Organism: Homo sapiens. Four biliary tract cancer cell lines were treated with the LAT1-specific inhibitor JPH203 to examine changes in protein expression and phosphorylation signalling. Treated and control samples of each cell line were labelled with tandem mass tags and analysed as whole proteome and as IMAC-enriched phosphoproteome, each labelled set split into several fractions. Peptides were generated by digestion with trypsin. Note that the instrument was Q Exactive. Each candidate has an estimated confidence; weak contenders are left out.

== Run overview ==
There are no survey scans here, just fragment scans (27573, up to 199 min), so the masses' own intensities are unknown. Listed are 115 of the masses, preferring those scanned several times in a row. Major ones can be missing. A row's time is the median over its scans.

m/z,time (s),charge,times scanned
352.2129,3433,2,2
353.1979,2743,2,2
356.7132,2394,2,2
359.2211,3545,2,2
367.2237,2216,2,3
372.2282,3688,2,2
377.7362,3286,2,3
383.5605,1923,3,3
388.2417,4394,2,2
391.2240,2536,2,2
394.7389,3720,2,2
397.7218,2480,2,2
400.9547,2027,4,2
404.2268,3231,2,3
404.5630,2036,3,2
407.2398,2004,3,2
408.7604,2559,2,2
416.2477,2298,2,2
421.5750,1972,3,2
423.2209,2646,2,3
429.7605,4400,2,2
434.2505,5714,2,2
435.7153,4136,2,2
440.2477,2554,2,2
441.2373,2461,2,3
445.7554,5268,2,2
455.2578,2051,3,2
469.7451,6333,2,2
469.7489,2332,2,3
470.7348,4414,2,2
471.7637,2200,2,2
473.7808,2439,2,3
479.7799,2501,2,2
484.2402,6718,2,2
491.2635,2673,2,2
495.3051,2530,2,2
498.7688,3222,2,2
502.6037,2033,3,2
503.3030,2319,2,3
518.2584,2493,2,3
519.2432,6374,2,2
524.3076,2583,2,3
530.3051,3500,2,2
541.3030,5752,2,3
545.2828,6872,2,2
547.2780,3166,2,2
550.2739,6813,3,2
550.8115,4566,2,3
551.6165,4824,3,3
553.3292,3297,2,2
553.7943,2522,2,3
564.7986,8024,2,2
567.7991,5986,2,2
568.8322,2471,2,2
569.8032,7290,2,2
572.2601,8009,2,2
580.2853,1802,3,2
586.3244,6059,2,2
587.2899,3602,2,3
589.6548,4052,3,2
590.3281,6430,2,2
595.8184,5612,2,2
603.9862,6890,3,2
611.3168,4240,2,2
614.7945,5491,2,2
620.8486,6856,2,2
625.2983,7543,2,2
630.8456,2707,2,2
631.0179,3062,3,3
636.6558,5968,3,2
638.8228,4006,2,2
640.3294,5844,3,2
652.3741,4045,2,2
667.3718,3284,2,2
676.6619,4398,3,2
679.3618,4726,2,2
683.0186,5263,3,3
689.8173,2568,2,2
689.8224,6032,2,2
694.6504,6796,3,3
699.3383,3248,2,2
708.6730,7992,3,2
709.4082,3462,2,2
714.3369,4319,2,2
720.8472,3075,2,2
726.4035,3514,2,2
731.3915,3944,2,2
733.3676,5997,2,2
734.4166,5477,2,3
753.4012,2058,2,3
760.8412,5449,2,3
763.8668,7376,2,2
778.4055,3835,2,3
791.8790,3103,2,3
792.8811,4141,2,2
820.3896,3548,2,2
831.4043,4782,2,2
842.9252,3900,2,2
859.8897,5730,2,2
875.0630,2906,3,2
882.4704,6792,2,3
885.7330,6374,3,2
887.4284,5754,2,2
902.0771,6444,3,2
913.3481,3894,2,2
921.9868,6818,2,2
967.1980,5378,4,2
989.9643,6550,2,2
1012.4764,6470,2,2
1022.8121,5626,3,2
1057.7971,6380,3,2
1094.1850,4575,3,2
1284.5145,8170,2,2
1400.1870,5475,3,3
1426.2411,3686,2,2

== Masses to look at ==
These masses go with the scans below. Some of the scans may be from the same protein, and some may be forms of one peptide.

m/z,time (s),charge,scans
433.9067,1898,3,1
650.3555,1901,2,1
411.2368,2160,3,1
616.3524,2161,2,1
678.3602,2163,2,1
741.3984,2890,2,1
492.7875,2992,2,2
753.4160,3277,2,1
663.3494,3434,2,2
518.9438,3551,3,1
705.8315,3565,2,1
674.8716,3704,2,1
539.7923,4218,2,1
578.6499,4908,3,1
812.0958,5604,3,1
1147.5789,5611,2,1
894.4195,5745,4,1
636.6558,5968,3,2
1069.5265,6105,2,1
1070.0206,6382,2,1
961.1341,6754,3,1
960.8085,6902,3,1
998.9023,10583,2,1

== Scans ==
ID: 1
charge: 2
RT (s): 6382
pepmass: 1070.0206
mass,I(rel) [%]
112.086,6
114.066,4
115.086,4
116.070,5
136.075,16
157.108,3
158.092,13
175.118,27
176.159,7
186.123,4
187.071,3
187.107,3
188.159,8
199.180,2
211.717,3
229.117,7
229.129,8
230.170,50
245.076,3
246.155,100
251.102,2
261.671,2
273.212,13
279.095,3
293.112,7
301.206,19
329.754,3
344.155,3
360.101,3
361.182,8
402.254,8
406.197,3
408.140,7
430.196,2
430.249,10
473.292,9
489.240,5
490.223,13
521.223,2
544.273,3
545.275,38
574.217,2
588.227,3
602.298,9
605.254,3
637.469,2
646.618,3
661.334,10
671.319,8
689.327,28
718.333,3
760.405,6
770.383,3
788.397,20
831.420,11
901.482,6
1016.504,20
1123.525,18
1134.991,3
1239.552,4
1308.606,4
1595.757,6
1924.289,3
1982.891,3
Rank 1: (+229.16)-AEDGSVIDYELIDQ(+0.98)DAR
ID confidence: 98%
Source protein: Annexin A2 (ANXA2, P07355)
Annotated peaks: 112.086 -> immonium R-NH3, 136.075 -> immonium Y, 157.108 -> y1-H2O, 158.092 -> y1-NH3, 175.118 -> y1, 187.071 -> internal-DA, 187.107 -> internal-SV, 229.117 -> internal-ID, 229.129 -> y2-NH3, 230.170 -> tag ion, 245.076 -> internal-ED, 246.155 -> y2, 251.102 -> internal-DY-CO, 273.212 -> a1, 279.095 -> internal-DY, 293.112 -> internal-YE, 301.206 -> b1, 344.155 -> y3-NH3, 360.101 -> internal-DQ(+0.98)D, 361.182 -> y3, 402.254 -> a2, 406.197 -> internal-YEL, 408.140 -> internal-DYE, 430.249 -> b2, 490.223 -> y4, 521.223 -> internal-IDYE, 545.275 -> b3, 588.227 -> y5-NH3, 602.298 -> b4, 605.254 -> y5, 661.334 -> a5, 671.319 -> b5-H2O, 689.327 -> b5, 718.333 -> y6, 760.405 -> a6, 770.383 -> b6-H2O, 788.397 -> b6, 831.420 -> y7, 901.482 -> b7, 1016.504 -> b8, 1123.525 -> y9, 1308.606 -> b10

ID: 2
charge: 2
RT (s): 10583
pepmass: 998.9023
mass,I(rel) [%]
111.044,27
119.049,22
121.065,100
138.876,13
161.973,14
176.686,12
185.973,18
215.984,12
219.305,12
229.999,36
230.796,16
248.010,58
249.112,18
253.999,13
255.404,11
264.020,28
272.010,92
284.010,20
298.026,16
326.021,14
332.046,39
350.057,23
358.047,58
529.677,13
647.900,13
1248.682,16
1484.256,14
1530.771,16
Rank 1: no reliable match

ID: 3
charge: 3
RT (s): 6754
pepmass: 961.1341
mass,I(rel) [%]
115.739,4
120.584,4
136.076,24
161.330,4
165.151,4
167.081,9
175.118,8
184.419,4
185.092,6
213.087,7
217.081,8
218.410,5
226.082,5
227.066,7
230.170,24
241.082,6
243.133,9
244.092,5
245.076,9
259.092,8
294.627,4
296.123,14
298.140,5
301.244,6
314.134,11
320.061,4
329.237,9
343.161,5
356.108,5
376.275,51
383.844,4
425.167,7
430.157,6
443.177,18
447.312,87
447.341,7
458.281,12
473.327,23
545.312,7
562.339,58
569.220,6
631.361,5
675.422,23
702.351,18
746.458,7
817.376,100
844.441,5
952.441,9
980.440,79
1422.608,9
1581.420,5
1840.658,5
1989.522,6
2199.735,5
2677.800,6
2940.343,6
Rank 1: (+229.16)-VEEDDYPSEELLEDENAIN(+0.98)AK(+229.16)
ID confidence: 99%
Source protein: Transport and Golgi organization protein 1 homolog (MIA3, Q5JRA6)
Annotated peaks: 136.076 -> immonium Y, 167.081 -> internal-PS-H2O, 185.092 -> internal-PS, 217.081 -> internal-SE, 226.082 -> internal-EN-H2O, 227.066 -> internal-ED-H2O, 230.170 -> tag ion, 241.082 -> internal-EE-H2O, 243.133 -> internal-EL, 244.092 -> internal-EN, 245.076 -> internal-ED, 259.092 -> internal-EE, 296.123 -> internal-PSE-H2O, 301.244 -> a1, 314.134 -> internal-PSE, 329.237 -> b1, 376.275 -> y1, 430.157 -> internal-DENA, 443.177 -> internal-PSEE, 447.312 -> y2, 458.281 -> b2, 545.312 -> y3-NH3, 562.339 -> y3, 675.422 -> y4, 702.351 -> b4, 746.458 -> y5, 817.376 -> b5, 952.441 -> a6, 980.440 -> b6, 1422.608 -> b10

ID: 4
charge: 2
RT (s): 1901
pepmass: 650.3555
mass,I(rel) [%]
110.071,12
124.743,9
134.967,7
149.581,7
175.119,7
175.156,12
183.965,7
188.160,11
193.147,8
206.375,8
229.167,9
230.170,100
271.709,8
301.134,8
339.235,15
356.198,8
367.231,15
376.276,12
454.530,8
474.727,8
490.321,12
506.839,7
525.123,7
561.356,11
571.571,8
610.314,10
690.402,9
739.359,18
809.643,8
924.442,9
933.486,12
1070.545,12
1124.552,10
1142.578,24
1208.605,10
Rank 1: (+229.16)-HNEEANK(+229.16)
ID confidence: 99%
Source protein: Chromosome alignment-maintaining phosphoprotein 1 (CHAMP1, Q96JM3)
Annotated peaks: 110.071 -> immonium H, 230.170 -> tag ion, 339.235 -> a1, 367.231 -> b1, 376.276 -> y1, 490.321 -> y2, 561.356 -> y3, 610.314 -> b3, 690.402 -> y4, 739.359 -> b4, 924.442 -> b6, 933.486 -> y6

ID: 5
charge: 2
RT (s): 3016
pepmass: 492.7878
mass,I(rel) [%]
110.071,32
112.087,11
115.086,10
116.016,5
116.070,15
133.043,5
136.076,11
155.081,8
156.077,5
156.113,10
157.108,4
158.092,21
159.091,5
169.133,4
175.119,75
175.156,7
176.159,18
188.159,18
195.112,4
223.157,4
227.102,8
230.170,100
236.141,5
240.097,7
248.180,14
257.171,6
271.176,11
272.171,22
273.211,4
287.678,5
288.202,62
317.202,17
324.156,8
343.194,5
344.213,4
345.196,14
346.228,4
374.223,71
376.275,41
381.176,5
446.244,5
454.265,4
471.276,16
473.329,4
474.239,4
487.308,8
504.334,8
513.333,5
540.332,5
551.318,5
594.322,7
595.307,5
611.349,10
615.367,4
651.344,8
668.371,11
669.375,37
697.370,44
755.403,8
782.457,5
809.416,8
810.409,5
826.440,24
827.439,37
Rank 1: (+229.16)-SGPPELR
ID confidence: 98%
Source protein: Chromosome alignment-maintaining phosphoprotein 1 (CHAMP1, Q96JM3)
Annotated peaks: 112.087 -> immonium R-NH3, 157.108 -> y1-H2O, 158.092 -> y1-NH3, 175.119 -> y1, 230.170 -> tag ion, 271.176 -> y2-NH3, 288.202 -> y2, 317.202 -> b1, 324.156 -> internal-PPE, 346.228 -> a2, 374.223 -> b2, 381.176 -> internal-GPPE, 471.276 -> b3, 594.322 -> y5-NH3, 611.349 -> y5, 651.344 -> y6-NH3, 668.371 -> y6, 669.375 -> a5, 697.370 -> b5

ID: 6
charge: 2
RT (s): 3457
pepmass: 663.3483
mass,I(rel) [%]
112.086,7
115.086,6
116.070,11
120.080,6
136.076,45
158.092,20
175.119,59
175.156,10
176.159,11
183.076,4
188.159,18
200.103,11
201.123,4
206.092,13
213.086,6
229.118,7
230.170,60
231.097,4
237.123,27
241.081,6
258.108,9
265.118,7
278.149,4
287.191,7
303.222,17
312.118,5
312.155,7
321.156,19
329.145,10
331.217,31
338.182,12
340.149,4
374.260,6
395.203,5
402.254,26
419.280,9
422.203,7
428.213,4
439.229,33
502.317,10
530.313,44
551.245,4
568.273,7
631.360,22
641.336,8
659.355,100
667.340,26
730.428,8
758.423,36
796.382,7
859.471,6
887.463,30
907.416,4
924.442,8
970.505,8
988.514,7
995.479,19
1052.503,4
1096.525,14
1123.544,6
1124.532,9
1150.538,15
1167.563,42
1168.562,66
Rank 1: (+229.16)-TAQEVETYR
ID confidence: 99%
Source protein: Probable ATP-dependent RNA helicase DDX5 (DDX5, P17844)
Annotated peaks: 112.086 -> immonium R-NH3, 136.076 -> immonium Y, 158.092 -> y1-NH3, 175.119 -> y1, 200.103 -> internal-AQ, 201.123 -> internal-EV-CO, 213.086 -> internal-ET-H2O, 229.118 -> internal-EV, 230.170 -> tag ion, 231.097 -> internal-ET, 237.123 -> internal-TY-CO, 258.108 -> internal-QE, 265.118 -> internal-TY, 303.222 -> a1, 321.156 -> y2-NH3, 329.145 -> internal-AQE, 331.217 -> b1, 338.182 -> y2, 374.260 -> a2, 402.254 -> b2, 422.203 -> y3-NH3, 428.213 -> internal-AQEV, 439.229 -> y3, 502.317 -> a3, 530.313 -> b3, 551.245 -> y4-NH3, 568.273 -> y4, 631.360 -> a4, 659.355 -> b4, 667.340 -> y5, 730.428 -> a5, 758.423 -> b5, 796.382 -> y6, 859.471 -> a6, 887.463 -> b6, 907.416 -> y7-NH3, 924.442 -> y7, 970.505 -> b7-H2O, 988.514 -> b7, 995.479 -> y8

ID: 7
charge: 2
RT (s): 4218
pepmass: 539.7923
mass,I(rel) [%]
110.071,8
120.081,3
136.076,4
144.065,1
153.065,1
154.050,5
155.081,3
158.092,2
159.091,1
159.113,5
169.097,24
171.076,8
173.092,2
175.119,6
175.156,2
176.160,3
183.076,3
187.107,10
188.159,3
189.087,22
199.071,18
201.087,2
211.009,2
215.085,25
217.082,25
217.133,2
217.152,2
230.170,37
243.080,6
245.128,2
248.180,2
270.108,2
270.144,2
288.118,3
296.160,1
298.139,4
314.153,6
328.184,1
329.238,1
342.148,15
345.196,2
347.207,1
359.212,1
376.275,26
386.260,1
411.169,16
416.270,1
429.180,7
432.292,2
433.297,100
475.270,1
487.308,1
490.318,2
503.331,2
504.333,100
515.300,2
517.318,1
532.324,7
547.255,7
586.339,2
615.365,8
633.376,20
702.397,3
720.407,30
Rank 1: unidentified

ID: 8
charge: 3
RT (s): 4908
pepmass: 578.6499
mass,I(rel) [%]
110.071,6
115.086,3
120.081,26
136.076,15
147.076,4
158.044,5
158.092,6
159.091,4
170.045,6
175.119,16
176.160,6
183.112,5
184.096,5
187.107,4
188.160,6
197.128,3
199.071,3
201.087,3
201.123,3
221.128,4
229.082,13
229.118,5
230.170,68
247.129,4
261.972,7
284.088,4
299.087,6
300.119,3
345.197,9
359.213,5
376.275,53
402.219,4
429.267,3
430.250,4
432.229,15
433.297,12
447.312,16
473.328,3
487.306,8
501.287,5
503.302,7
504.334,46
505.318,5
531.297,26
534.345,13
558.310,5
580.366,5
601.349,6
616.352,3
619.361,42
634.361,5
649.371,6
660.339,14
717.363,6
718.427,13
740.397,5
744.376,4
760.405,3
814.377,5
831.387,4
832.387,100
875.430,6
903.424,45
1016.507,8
Rank 1: (+229.16)-DSVEGDALVN(+0.98)GAK(+229.16)
ID confidence: 90%
Source protein: Transport and Golgi organization protein 1 homolog (MIA3, Q5JRA6)
Annotated peaks: 187.107 -> internal-SV, 201.123 -> internal-VE-CO, 229.118 -> internal-VE, 230.170 -> tag ion, 345.197 -> b1, 376.275 -> y1, 432.229 -> b2, 447.312 -> y2, 487.306 -> y3-NH3, 503.302 -> a3, 504.334 -> y3, 531.297 -> b3, 601.349 -> y4-H2O, 619.361 -> y4, 660.339 -> b4, 717.363 -> b5, 718.427 -> y5, 814.377 -> b6-H2O, 832.387 -> b6, 875.430 -> a7, 903.424 -> b7, 1016.507 -> b8

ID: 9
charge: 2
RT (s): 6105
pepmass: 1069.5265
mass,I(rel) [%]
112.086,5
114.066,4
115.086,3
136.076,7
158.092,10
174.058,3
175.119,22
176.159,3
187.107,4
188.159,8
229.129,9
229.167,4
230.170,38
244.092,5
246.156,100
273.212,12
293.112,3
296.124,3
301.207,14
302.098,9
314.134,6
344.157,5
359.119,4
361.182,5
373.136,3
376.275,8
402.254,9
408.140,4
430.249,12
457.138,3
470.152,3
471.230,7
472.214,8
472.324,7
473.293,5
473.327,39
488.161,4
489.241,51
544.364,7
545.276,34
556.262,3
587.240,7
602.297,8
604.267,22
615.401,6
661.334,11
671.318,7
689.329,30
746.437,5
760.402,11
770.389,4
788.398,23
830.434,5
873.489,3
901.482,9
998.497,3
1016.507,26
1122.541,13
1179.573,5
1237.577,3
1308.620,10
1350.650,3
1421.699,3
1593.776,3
Against scan 1, the neutral mass is about 0.99 Da lighter. The peaks in common include that scan's b5, b6, b7, b8, b10, y1, y2 and y3. Shifted by that mass: scan 1's y4 to 489.241, y5 to 604.267, y7 to 830.434, y9 to 1122.541.
Rank 1: (+229.16)-AEDGSVIDYELIDQDAR
ID confidence: 99%
Source protein: Annexin A2 (ANXA2, P07355)
Annotated peaks: 112.086 -> immonium R-NH3, 136.076 -> immonium Y, 158.092 -> y1-NH3, 175.119 -> y1, 187.107 -> internal-SV, 229.129 -> y2-NH3, 230.170 -> tag ion, 244.092 -> internal-DQ, 246.156 -> y2, 273.212 -> a1, 293.112 -> internal-YE, 301.207 -> b1, 302.098 -> internal-EDG, 344.157 -> y3-NH3, 359.119 -> internal-DQD, 361.182 -> y3, 402.254 -> a2, 408.140 -> internal-DYE, 430.249 -> b2, 471.230 -> y4-H2O, 472.214 -> y4-NH3, 489.241 -> y4, 545.276 -> b3, 587.240 -> y5-NH3, 602.297 -> b4, 604.267 -> y5, 661.334 -> a5, 671.318 -> b5-H2O, 689.329 -> b5, 760.402 -> a6, 770.389 -> b6-H2O, 788.398 -> b6, 830.434 -> y7, 873.489 -> a7, 901.482 -> b7, 998.497 -> b8-H2O, 1016.507 -> b8, 1122.541 -> y9, 1179.573 -> b9, 1237.577 -> y10, 1308.620 -> b10, 1350.650 -> y11, 1421.699 -> b11, 1593.776 -> y14

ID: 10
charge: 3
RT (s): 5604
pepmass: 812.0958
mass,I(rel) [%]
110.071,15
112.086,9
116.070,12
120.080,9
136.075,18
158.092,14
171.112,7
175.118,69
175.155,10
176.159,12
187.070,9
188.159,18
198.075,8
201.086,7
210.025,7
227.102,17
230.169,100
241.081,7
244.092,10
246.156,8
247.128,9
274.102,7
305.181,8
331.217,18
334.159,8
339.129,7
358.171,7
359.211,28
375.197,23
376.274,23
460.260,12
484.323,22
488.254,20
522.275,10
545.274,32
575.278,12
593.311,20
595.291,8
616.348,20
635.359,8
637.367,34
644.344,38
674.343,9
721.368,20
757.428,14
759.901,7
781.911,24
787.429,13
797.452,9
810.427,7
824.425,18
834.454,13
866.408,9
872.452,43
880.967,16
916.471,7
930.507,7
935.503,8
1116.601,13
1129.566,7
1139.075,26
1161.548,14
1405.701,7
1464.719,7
Rank 1: (+229.16)-EEGVIDSSDK(+229.16)EIVAEAER
ID confidence: 99%
Source protein: Eukaryotic translation initiation factor 5 (EIF5, P55010)
Annotated peaks: 112.086 -> immonium R-NH3, 158.092 -> y1-NH3, 171.112 -> internal-VA, 175.118 -> y1, 187.070 -> internal-EG, 201.086 -> internal-AE, 230.169 -> tag ion, 331.217 -> a1, 358.171 -> y3-NH3, 359.211 -> b1, 375.197 -> y3, 460.260 -> a2, 488.254 -> b2, 545.274 -> b3, 575.278 -> y5, 616.348 -> a4, 637.367 -> y9++, 644.344 -> b4, 674.343 -> y6, 757.428 -> b5, 759.901 -> b10++, 781.911 -> y12++, 787.429 -> y7, 824.425 -> b11++, 872.452 -> b6, 880.967 -> b12++, 916.471 -> y8, 930.507 -> b13++, 1161.548 -> b9

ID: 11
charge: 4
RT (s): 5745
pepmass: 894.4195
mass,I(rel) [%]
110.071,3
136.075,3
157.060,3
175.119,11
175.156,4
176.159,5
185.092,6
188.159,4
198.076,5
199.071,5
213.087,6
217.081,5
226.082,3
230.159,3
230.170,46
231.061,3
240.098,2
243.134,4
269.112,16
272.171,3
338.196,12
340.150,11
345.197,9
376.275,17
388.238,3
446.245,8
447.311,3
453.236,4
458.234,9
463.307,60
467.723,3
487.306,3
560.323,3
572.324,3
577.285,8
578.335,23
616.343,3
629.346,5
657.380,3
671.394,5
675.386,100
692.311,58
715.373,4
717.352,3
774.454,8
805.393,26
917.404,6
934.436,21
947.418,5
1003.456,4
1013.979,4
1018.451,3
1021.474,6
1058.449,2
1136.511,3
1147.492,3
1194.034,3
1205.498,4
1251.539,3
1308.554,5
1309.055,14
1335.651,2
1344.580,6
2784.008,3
Rank 1: (+229.16)-DTMDLESSSSEEEK(+229.16)EDDDDALVPDSK(+229.16) at M+1
ID confidence: 90%
Source protein: Transport and Golgi organization protein 1 homolog (MIA3, Q5JRA6)
Annotated peaks: 185.092 -> internal-PD-CO, 199.071 -> internal-ES-H2O, 213.087 -> internal-PD, 217.081 -> internal-ES, 230.170 -> tag ion, 231.061 -> internal-DD, 243.134 -> internal-LE, 338.196 -> y4++, 345.197 -> b1, 376.275 -> y1, 446.245 -> b2, 463.307 -> y2, 487.306 -> internal-EK(+229.16), 560.323 -> y3-H2O, 577.285 -> b3, 578.335 -> y3, 657.380 -> y4-H2O, 675.386 -> y4, 692.311 -> b4, 774.454 -> y5, 805.393 -> b5, 934.436 -> b6, 1003.456 -> b7-H2O, 1013.979 -> b14++, 1021.474 -> b7, 1308.554 -> b19++, 1309.055 -> b19++ M+1

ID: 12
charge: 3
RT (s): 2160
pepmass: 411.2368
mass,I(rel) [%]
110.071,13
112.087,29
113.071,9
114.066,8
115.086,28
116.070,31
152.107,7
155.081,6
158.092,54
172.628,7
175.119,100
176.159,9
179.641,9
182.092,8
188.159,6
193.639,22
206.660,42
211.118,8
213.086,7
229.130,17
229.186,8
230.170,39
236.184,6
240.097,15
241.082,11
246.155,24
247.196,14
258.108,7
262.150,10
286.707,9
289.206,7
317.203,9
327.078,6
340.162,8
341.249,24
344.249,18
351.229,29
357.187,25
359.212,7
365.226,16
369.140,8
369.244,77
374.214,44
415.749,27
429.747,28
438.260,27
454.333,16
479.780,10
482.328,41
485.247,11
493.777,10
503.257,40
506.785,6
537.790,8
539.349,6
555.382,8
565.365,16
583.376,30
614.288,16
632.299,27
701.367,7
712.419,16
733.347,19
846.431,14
Rank 1: (+229.16)-RLTEEQAR
ID confidence: 85%
Other contenders: (+229.16)-RITEEQAR (10%)
Source protein: Disks large homolog 1 (DLG1, Q12959) (or a close relative)
Annotated peaks (first sequence): 112.087 -> immonium R-NH3, 158.092 -> y1-NH3, 175.119 -> y1, 193.639 -> b1++, 229.130 -> y2-NH3, 230.170 -> tag ion, 240.097 -> internal-EQ-H2O, 246.155 -> y2, 258.108 -> internal-EQ, 357.187 -> y3-NH3, 365.226 -> b4++, 374.214 -> y3, 429.747 -> b5++, 482.328 -> b2-NH3, 485.247 -> y4-H2O, 493.777 -> b6++, 503.257 -> y4, 583.376 -> b3-NH3, 614.288 -> y5-H2O, 632.299 -> y5, 712.419 -> b4-NH3, 733.347 -> y6, 846.431 -> y7

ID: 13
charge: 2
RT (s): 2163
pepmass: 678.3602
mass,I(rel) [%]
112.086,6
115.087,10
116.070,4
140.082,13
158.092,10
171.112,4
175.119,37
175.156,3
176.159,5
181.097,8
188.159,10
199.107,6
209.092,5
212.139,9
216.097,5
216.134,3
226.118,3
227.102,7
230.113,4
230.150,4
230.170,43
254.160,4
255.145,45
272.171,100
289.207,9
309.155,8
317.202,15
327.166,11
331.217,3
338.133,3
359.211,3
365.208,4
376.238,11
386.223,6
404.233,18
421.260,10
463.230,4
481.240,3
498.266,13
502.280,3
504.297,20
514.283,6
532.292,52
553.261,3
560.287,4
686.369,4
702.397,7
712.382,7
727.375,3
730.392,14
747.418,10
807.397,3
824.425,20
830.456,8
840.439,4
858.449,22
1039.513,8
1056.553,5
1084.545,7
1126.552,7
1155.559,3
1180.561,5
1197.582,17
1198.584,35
Rank 1: (+229.16)-SSQPTQPEPR
ID confidence: 99%
Source protein: Sterol regulatory element-binding protein cleavage-activating protein (SCAP, Q12770)
Annotated peaks: 112.086 -> immonium R-NH3, 158.092 -> y1-NH3, 171.112 -> internal-PT-CO, 175.119 -> y1, 181.097 -> internal-PT-H2O, 199.107 -> internal-PT, 209.092 -> internal-PE-H2O, 216.097 -> internal-SQ, 226.118 -> internal-QP, 227.102 -> internal-PE, 230.113 -> internal-TQ, 230.170 -> tag ion, 254.160 -> y2-H2O, 255.145 -> y2-NH3, 272.171 -> y2, 289.207 -> a1, 309.155 -> internal-QPT-H2O, 317.202 -> b1, 327.166 -> internal-QPT, 376.238 -> a2, 386.223 -> b2-H2O, 404.233 -> b2, 481.240 -> y4-NH3, 498.266 -> y4, 504.297 -> a3, 514.283 -> b3-H2O, 532.292 -> b3, 553.261 -> internal-PTQPE, 702.397 -> a5, 712.382 -> b5-H2O, 727.375 -> y6, 730.392 -> b5, 807.397 -> y7-NH3, 824.425 -> y7, 830.456 -> a6, 840.439 -> b6-H2O, 858.449 -> b6, 1039.513 -> y9, 1056.553 -> a8, 1084.545 -> b8

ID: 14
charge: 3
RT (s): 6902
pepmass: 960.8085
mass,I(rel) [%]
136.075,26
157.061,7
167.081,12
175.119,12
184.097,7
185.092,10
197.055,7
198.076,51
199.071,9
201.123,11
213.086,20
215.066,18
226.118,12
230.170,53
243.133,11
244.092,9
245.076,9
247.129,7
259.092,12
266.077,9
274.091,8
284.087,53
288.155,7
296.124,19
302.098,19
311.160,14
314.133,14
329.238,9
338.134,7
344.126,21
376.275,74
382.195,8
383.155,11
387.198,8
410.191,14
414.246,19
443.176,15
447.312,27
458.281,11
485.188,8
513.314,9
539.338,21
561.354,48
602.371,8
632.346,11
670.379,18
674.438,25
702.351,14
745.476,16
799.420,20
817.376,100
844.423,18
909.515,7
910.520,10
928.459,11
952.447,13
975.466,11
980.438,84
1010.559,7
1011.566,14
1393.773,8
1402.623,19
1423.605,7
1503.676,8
Relative to scan 3, the neutral mass is about 0.98 Da lighter. Shared peaks include scan 3's b1, b2, b4, b5, b6, y1 and y2. Shifted by that mass: that scan's y3 to 561.354, y4 to 674.438, y5 to 745.476.
Rank 1: (+229.16)-VEEDDYPSEELLEDENAINAK(+229.16)
ID confidence: 99%
Source protein: Transport and Golgi organization protein 1 homolog (MIA3, Q5JRA6)
Annotated peaks: 136.075 -> immonium Y, 230.170 -> tag ion, 296.124 -> internal-PSE-H2O, 314.133 -> internal-PSE, 329.238 -> b1, 376.275 -> y1, 443.176 -> internal-PSEE, 447.312 -> y2, 458.281 -> b2, 561.354 -> y3, 674.438 -> y4, 702.351 -> b4, 745.476 -> y5, 817.376 -> b5, 952.447 -> a6, 980.438 -> b6

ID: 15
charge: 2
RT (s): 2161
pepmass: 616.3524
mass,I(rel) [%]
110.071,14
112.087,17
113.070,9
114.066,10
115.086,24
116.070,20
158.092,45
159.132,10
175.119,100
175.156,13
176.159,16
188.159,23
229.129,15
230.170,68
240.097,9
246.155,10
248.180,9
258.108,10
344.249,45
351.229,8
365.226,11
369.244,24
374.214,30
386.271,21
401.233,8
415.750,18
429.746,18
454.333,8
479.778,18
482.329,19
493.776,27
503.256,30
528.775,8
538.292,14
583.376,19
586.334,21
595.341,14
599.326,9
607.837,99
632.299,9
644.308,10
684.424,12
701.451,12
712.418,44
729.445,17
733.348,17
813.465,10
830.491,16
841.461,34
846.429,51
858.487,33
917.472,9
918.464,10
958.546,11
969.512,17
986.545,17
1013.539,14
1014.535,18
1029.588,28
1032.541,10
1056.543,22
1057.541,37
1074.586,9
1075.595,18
Same neutral mass as scan 12, at another charge and at about the same time. The peaks in common include that scan's b6++, y1, y2, y3, y4, y5, y6 and y7.
Rank 1: (+229.16)-RLTEEQAR
ID confidence: 85%
Other contenders: (+229.16)-RITEEQAR (10%)
Source protein: Disks large homolog 1 (DLG1, Q12959) (or a close relative)
Annotated peaks (first sequence): 112.087 -> immonium R-NH3, 158.092 -> y1-NH3, 175.119 -> y1, 229.129 -> y2-NH3, 230.170 -> tag ion, 240.097 -> internal-EQ-H2O, 246.155 -> y2, 258.108 -> internal-EQ, 365.226 -> b4++, 374.214 -> y3, 386.271 -> b1, 429.746 -> b5++, 482.329 -> b2-NH3, 493.776 -> b6++, 503.256 -> y4, 583.376 -> b3-NH3, 607.837 -> precursor-NH3++, 632.299 -> y5, 701.451 -> a4, 712.418 -> b4-NH3, 729.445 -> b4, 733.348 -> y6, 830.491 -> a5, 841.461 -> b5-NH3, 846.429 -> y7, 858.487 -> b5, 958.546 -> a6, 969.512 -> b6-NH3, 986.545 -> b6

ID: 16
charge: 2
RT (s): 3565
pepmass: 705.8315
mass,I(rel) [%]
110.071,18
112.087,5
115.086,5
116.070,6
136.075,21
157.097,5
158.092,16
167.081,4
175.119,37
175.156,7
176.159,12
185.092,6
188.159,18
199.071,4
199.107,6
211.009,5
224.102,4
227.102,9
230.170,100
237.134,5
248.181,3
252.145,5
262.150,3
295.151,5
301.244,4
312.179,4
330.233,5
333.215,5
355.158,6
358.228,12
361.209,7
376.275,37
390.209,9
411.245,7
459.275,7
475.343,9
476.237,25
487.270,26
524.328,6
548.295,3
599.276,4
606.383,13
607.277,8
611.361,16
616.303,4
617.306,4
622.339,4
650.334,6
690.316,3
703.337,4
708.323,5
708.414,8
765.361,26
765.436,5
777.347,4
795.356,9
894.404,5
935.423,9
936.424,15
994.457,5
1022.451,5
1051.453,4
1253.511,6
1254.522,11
Rank 1: (+229.16)-MDMTSPEQSR
ID confidence: 99%
Source protein: Chromosome alignment-maintaining phosphoprotein 1 (CHAMP1, Q96JM3)
Annotated peaks: 112.087 -> immonium R-NH3, 158.092 -> y1-NH3, 175.119 -> y1, 230.170 -> tag ion, 262.150 -> y2, 333.215 -> a1, 355.158 -> internal-PEQ, 361.209 -> b1, 390.209 -> y3, 476.237 -> b2, 599.276 -> y5-NH3, 607.277 -> b3, 616.303 -> y5, 690.316 -> b4-H2O, 703.337 -> y6, 708.323 -> b4, 777.347 -> b5-H2O, 795.356 -> b5, 935.423 -> y8

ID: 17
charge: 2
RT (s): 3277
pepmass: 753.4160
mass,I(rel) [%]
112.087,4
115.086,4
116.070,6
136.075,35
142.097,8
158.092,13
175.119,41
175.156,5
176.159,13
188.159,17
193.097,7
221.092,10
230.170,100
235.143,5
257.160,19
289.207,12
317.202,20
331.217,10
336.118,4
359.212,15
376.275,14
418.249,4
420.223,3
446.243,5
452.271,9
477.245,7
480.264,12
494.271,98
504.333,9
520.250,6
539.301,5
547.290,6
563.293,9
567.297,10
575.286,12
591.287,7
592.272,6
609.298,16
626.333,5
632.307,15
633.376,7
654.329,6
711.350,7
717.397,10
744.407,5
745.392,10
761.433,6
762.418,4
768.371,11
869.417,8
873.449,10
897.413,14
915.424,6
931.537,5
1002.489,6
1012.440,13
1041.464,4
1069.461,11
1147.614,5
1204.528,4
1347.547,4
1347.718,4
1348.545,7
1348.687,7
Rank 1: (+229.16)-ESEGLQEQK(+229.16)
ID confidence: 99%
Source protein: Testis-expressed protein 10 (TEX10, Q9NXF1)
Annotated peaks: 230.170 -> tag ion, 331.217 -> a1, 359.212 -> b1, 376.275 -> y1, 418.249 -> a2, 446.243 -> b2, 504.333 -> y2, 547.290 -> a3, 575.286 -> b3, 632.307 -> b4, 633.376 -> y3, 717.397 -> a5, 744.407 -> precursor-H2O++, 745.392 -> b5, 761.433 -> y4, 873.449 -> b6, 931.537 -> y6, 1002.489 -> b7, 1147.614 -> y8

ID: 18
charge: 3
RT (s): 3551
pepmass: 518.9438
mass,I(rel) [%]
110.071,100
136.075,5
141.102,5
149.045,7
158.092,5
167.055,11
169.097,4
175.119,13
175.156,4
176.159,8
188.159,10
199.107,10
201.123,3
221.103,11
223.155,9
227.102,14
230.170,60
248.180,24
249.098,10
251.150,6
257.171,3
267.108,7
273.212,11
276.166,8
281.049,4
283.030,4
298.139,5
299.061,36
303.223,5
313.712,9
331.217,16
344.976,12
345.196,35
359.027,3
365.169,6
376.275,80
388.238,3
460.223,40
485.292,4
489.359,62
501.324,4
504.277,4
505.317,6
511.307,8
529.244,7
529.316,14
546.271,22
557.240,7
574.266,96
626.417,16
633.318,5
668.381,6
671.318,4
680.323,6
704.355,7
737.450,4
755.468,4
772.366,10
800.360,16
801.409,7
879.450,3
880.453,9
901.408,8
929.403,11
Rank 1: (+229.16)-N(+0.98)DNPEEHLK(+229.16)
ID confidence: 99%
Source protein: Transport and Golgi organization protein 1 homolog (MIA3, Q5JRA6)
Annotated peaks: 110.071 -> immonium H, 199.107 -> internal-PE-CO, 223.155 -> internal-HL-CO, 227.102 -> internal-PE, 230.170 -> tag ion, 249.098 -> internal-EH-H2O, 251.150 -> internal-HL, 267.108 -> internal-EH, 313.712 -> y3++, 345.196 -> b1, 376.275 -> y1, 460.223 -> b2, 489.359 -> y2, 546.271 -> a3, 557.240 -> b3-NH3, 574.266 -> b3, 626.417 -> y3, 671.318 -> b4, 737.450 -> y4-H2O, 772.366 -> a5, 800.360 -> b5, 901.408 -> a6, 929.403 -> b6

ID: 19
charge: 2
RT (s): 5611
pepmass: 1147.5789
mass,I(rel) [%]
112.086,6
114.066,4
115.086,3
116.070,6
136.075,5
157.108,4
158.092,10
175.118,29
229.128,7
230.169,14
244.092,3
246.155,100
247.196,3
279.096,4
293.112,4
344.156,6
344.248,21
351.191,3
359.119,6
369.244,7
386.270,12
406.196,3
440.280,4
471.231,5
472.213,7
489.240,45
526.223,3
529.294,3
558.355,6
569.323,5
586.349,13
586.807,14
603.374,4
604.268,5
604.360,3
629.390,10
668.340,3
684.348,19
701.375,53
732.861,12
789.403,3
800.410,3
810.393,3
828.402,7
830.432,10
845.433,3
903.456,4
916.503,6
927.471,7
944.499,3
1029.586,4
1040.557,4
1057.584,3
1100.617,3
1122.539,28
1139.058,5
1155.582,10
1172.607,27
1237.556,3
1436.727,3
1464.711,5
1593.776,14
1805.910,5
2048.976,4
Compared with scan 9, this peptide measures about 156.10 Da heavier. Shared peaks include that scan's y1, y2, y4, y5, y7, y9, y10 and y14. Moved by the same mass: that scan's b2 to 586.349 (b3 here), b3 to 701.375 (b4 here), b5 to 845.433 (b6 here), b6 to 944.499 (b7 here), b7 to 1057.584 (b8 here).
Rank 1: (+229.16)-RAEDGSVIDYELIDQDAR
ID confidence: 99%
Source protein: Annexin A2 (ANXA2, P07355)
Annotated peaks: 112.086 -> immonium R-NH3, 136.075 -> immonium Y, 157.108 -> y1-H2O, 158.092 -> y1-NH3, 175.118 -> y1, 229.128 -> y2-NH3, 230.169 -> tag ion, 244.092 -> internal-DQ, 246.155 -> y2, 279.096 -> internal-DY, 293.112 -> internal-YE, 344.156 -> y3-NH3, 359.119 -> internal-DQD, 386.270 -> b1, 406.196 -> internal-YEL, 440.280 -> b2-NH3, 471.231 -> y4-H2O, 472.213 -> y4-NH3, 489.240 -> y4, 558.355 -> a3, 569.323 -> b3-NH3, 586.349 -> b3, 586.807 -> b9++, 604.268 -> y5, 668.340 -> b10++, 684.348 -> b4-NH3, 701.375 -> b4, 732.861 -> b11++, 789.403 -> b12++, 828.402 -> b6-NH3, 830.432 -> y7, 845.433 -> b6, 903.456 -> b14++, 916.503 -> a7, 927.471 -> b7-NH3, 944.499 -> b7, 1029.586 -> a8, 1040.557 -> b8-NH3, 1057.584 -> b8, 1122.539 -> y9, 1139.058 -> precursor-NH3++, 1155.582 -> b9-NH3, 1172.607 -> b9, 1237.556 -> y10, 1464.711 -> b11, 1593.776 -> y14, 1805.910 -> b14, 2048.976 -> b16

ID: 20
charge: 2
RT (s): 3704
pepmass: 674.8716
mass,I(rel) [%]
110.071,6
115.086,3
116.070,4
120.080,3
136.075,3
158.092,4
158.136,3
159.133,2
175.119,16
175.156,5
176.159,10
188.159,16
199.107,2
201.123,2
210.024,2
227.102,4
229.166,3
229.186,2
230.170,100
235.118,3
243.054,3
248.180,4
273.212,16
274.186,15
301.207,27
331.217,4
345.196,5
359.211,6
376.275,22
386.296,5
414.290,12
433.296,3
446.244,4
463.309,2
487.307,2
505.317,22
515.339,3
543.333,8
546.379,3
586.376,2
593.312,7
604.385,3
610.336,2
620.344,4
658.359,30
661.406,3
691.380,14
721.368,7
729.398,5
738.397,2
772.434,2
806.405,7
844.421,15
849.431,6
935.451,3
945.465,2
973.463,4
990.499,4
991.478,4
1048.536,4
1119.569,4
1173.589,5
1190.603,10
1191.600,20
Rank 1: (+229.16)-ALEDADEK(+229.16)
ID confidence: 99%
Source protein: Inhibitor of growth protein 3 (ING3, Q9NXR8)
Annotated peaks: 230.170 -> tag ion, 273.212 -> a1, 301.207 -> b1, 376.275 -> y1, 386.296 -> a2, 414.290 -> b2, 487.307 -> y2-H2O, 505.317 -> y2, 515.339 -> a3, 543.333 -> b3, 620.344 -> y3, 658.359 -> b4, 691.380 -> y4, 729.398 -> b5, 806.405 -> y5, 844.421 -> b6, 935.451 -> y6, 945.465 -> a7, 973.463 -> b7, 1048.536 -> y7

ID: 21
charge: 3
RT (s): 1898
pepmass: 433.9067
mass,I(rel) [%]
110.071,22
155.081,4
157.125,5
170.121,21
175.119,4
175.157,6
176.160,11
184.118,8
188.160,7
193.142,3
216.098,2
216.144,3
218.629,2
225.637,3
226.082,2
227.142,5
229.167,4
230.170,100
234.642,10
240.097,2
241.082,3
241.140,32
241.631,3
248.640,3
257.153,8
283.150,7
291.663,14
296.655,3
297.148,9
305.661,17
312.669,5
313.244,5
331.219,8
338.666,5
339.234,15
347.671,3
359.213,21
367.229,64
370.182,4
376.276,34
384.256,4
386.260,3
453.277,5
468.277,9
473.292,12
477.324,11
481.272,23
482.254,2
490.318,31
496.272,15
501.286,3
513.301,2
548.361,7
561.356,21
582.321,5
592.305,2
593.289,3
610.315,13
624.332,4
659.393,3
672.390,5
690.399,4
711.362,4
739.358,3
Same neutral mass as scan 4, at another charge and at about the same time. Shared peaks include that scan's b1, b3, b4, y1, y2, y3 and y4.
Rank 1: (+229.16)-HNEEANK(+229.16)
ID confidence: 99%
Source protein: Chromosome alignment-maintaining phosphoprotein 1 (CHAMP1, Q96JM3)
Annotated peaks: 110.071 -> immonium H, 184.118 -> b1++, 230.170 -> tag ion, 241.140 -> b2++, 296.655 -> b3-H2O++, 297.148 -> b3-NH3++, 305.661 -> b3++, 339.234 -> a1, 367.229 -> b1, 370.182 -> b4++, 376.276 -> y1, 453.277 -> a2, 473.292 -> y2-NH3, 481.272 -> b2, 490.318 -> y2, 561.356 -> y3, 582.321 -> a3, 592.305 -> b3-H2O, 593.289 -> b3-NH3, 610.315 -> b3, 672.390 -> y4-H2O, 690.399 -> y4, 711.362 -> a4, 739.358 -> b4

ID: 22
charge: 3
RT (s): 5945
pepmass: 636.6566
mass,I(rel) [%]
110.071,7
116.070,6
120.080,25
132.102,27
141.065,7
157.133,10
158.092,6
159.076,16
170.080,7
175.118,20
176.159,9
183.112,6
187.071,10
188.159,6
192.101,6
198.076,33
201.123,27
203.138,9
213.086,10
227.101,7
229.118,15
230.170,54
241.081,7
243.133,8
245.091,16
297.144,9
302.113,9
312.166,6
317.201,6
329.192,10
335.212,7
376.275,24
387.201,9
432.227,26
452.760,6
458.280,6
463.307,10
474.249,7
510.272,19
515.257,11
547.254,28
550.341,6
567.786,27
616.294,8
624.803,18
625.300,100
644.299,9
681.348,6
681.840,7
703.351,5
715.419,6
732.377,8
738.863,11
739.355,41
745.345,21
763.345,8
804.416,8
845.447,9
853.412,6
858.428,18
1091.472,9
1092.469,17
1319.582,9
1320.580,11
Rank 1: (+229.16)-SDN(+0.98)K(+229.16)DDDIDIDAI
ID confidence: 99%
Source protein: Eukaryotic translation initiation factor 5 (EIF5, P55010)
Annotated peaks: 132.102 -> y1, 203.138 -> y2, 230.170 -> tag ion, 317.201 -> b1, 432.227 -> b2, 452.760 -> b4++, 510.272 -> b5++, 547.254 -> b3, 567.786 -> b6++, 616.294 -> b7-H2O++, 625.300 -> b7++, 681.348 -> y10++, 681.840 -> b8++, 738.863 -> y11++, 739.355 -> b9++, 853.412 -> b11++

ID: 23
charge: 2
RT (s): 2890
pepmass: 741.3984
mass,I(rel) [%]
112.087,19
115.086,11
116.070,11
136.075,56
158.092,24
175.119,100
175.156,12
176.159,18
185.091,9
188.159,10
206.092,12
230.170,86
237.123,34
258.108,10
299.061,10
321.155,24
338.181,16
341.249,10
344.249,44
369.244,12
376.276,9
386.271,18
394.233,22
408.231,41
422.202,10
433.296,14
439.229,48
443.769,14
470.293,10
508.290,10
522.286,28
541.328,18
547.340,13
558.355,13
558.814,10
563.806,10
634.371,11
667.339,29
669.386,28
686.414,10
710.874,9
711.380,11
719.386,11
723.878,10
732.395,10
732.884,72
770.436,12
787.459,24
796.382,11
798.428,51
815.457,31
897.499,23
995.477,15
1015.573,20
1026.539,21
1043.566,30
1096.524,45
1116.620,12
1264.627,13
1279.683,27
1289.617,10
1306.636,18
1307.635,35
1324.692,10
Relative to scan 6, the neutral mass is about 156.10 Da heavier. The peaks in common include scan 6's y1, y2, y3, y5, y6 and y8. Moved by the same mass: that scan's b2 to 558.355 (b3 here), b3 to 686.414 (b4 here), b4 to 815.457 (b5 here), b6 to 1043.566 (b7 here).
Rank 1: (+229.16)-RTAQEVETYR
ID confidence: 99%
Source protein: Probable ATP-dependent RNA helicase DDX5 (DDX5, P17844)
Annotated peaks: 112.087 -> immonium R-NH3, 136.075 -> immonium Y, 158.092 -> y1-NH3, 175.119 -> y1, 230.170 -> tag ion, 258.108 -> internal-QE, 321.155 -> y2-NH3, 338.181 -> y2, 386.271 -> b1, 408.231 -> b5++, 422.202 -> y3-NH3, 439.229 -> y3, 470.293 -> b2-NH3, 522.286 -> b7++, 541.328 -> b3-NH3, 558.355 -> b3, 563.806 -> b8-H2O++, 667.339 -> y5, 669.386 -> b4-NH3, 686.414 -> b4, 732.395 -> precursor-H2O++, 732.884 -> precursor-NH3++, 787.459 -> a5, 796.382 -> y6, 798.428 -> b5-NH3, 815.457 -> b5, 897.499 -> b6-NH3, 995.477 -> y8, 1015.573 -> a7, 1026.539 -> b7-NH3, 1043.566 -> b7, 1096.524 -> y9

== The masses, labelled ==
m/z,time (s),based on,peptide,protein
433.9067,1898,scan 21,(+229.16)-HNEEANK(+229.16),CHAMP1
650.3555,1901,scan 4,(+229.16)-HNEEANK(+229.16),CHAMP1
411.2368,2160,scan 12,(+229.16)-RLTEEQAR,DLG1 (or a close relative)
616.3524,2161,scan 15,(+229.16)-RLTEEQAR,DLG1 (or a close relative)
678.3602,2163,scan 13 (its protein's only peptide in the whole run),(+229.16)-SSQPTQPEPR,SCAP (rests on one peptide)
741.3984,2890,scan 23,(+229.16)-RTAQEVETYR,DDX5
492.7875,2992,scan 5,(+229.16)-SGPPELR,CHAMP1
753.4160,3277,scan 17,(+229.16)-ESEGLQEQK(+229.16),TEX10
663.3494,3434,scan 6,(+229.16)-TAQEVETYR,DDX5
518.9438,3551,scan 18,(+229.16)-N(+0.98)DNPEEHLK(+229.16),MIA3
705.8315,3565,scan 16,(+229.16)-MDMTSPEQSR,CHAMP1
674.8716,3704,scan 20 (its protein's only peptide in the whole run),(+229.16)-ALEDADEK(+229.16),ING3 (rests on one peptide)
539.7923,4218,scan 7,unknown,-
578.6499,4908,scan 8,(+229.16)-DSVEGDALVN(+0.98)GAK(+229.16),MIA3
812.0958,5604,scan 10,(+229.16)-EEGVIDSSDK(+229.16)EIVAEAER,EIF5
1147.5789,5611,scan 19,(+229.16)-RAEDGSVIDYELIDQDAR,ANXA2
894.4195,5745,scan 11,(+229.16)-DTMDLESSSSEEEK(+229.16)EDDDDALVPDSK(+229.16) at M+1,MIA3
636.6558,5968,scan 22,(+229.16)-SDN(+0.98)K(+229.16)DDDIDIDAI,EIF5
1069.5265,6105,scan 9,(+229.16)-AEDGSVIDYELIDQDAR,ANXA2
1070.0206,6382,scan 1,(+229.16)-AEDGSVIDYELIDQ(+0.98)DAR,ANXA2
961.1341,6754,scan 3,(+229.16)-VEEDDYPSEELLEDENAIN(+0.98)AK(+229.16),MIA3
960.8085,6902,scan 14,(+229.16)-VEEDDYPSEELLEDENAINAK(+229.16),MIA3
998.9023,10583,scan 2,unknown,-

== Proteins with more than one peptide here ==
- Scans 1, 9 and 19: 2 peptides of Annexin A2 (ANXA2, P07355). These scans cover residues 179-196 of its 339 residues.
- Scans 3, 8, 11, 14 and 18: 4 peptides of Transport and Golgi organization protein 1 homolog (MIA3, Q5JRA6). These scans cover residues 399-424, 593-605, 720-740 and 855-863 of its 1907 residues.
- Scans 4, 5, 16 and 21: 3 peptides of Chromosome alignment-maintaining phosphoprotein 1 (CHAMP1, Q96JM3). These scans cover residues 392-398, 671-680 and 791-797 of its 812 residues.
- Scans 6 and 23: 2 peptides of Probable ATP-dependent RNA helicase DDX5 (DDX5, P17844). These scans cover residues 68-77 of its 614 residues.
- Scans 10 and 22: 2 peptides of Eukaryotic translation initiation factor 5 (EIF5, P55010). These scans cover residues 252-269 and 419-431 of its 431 residues.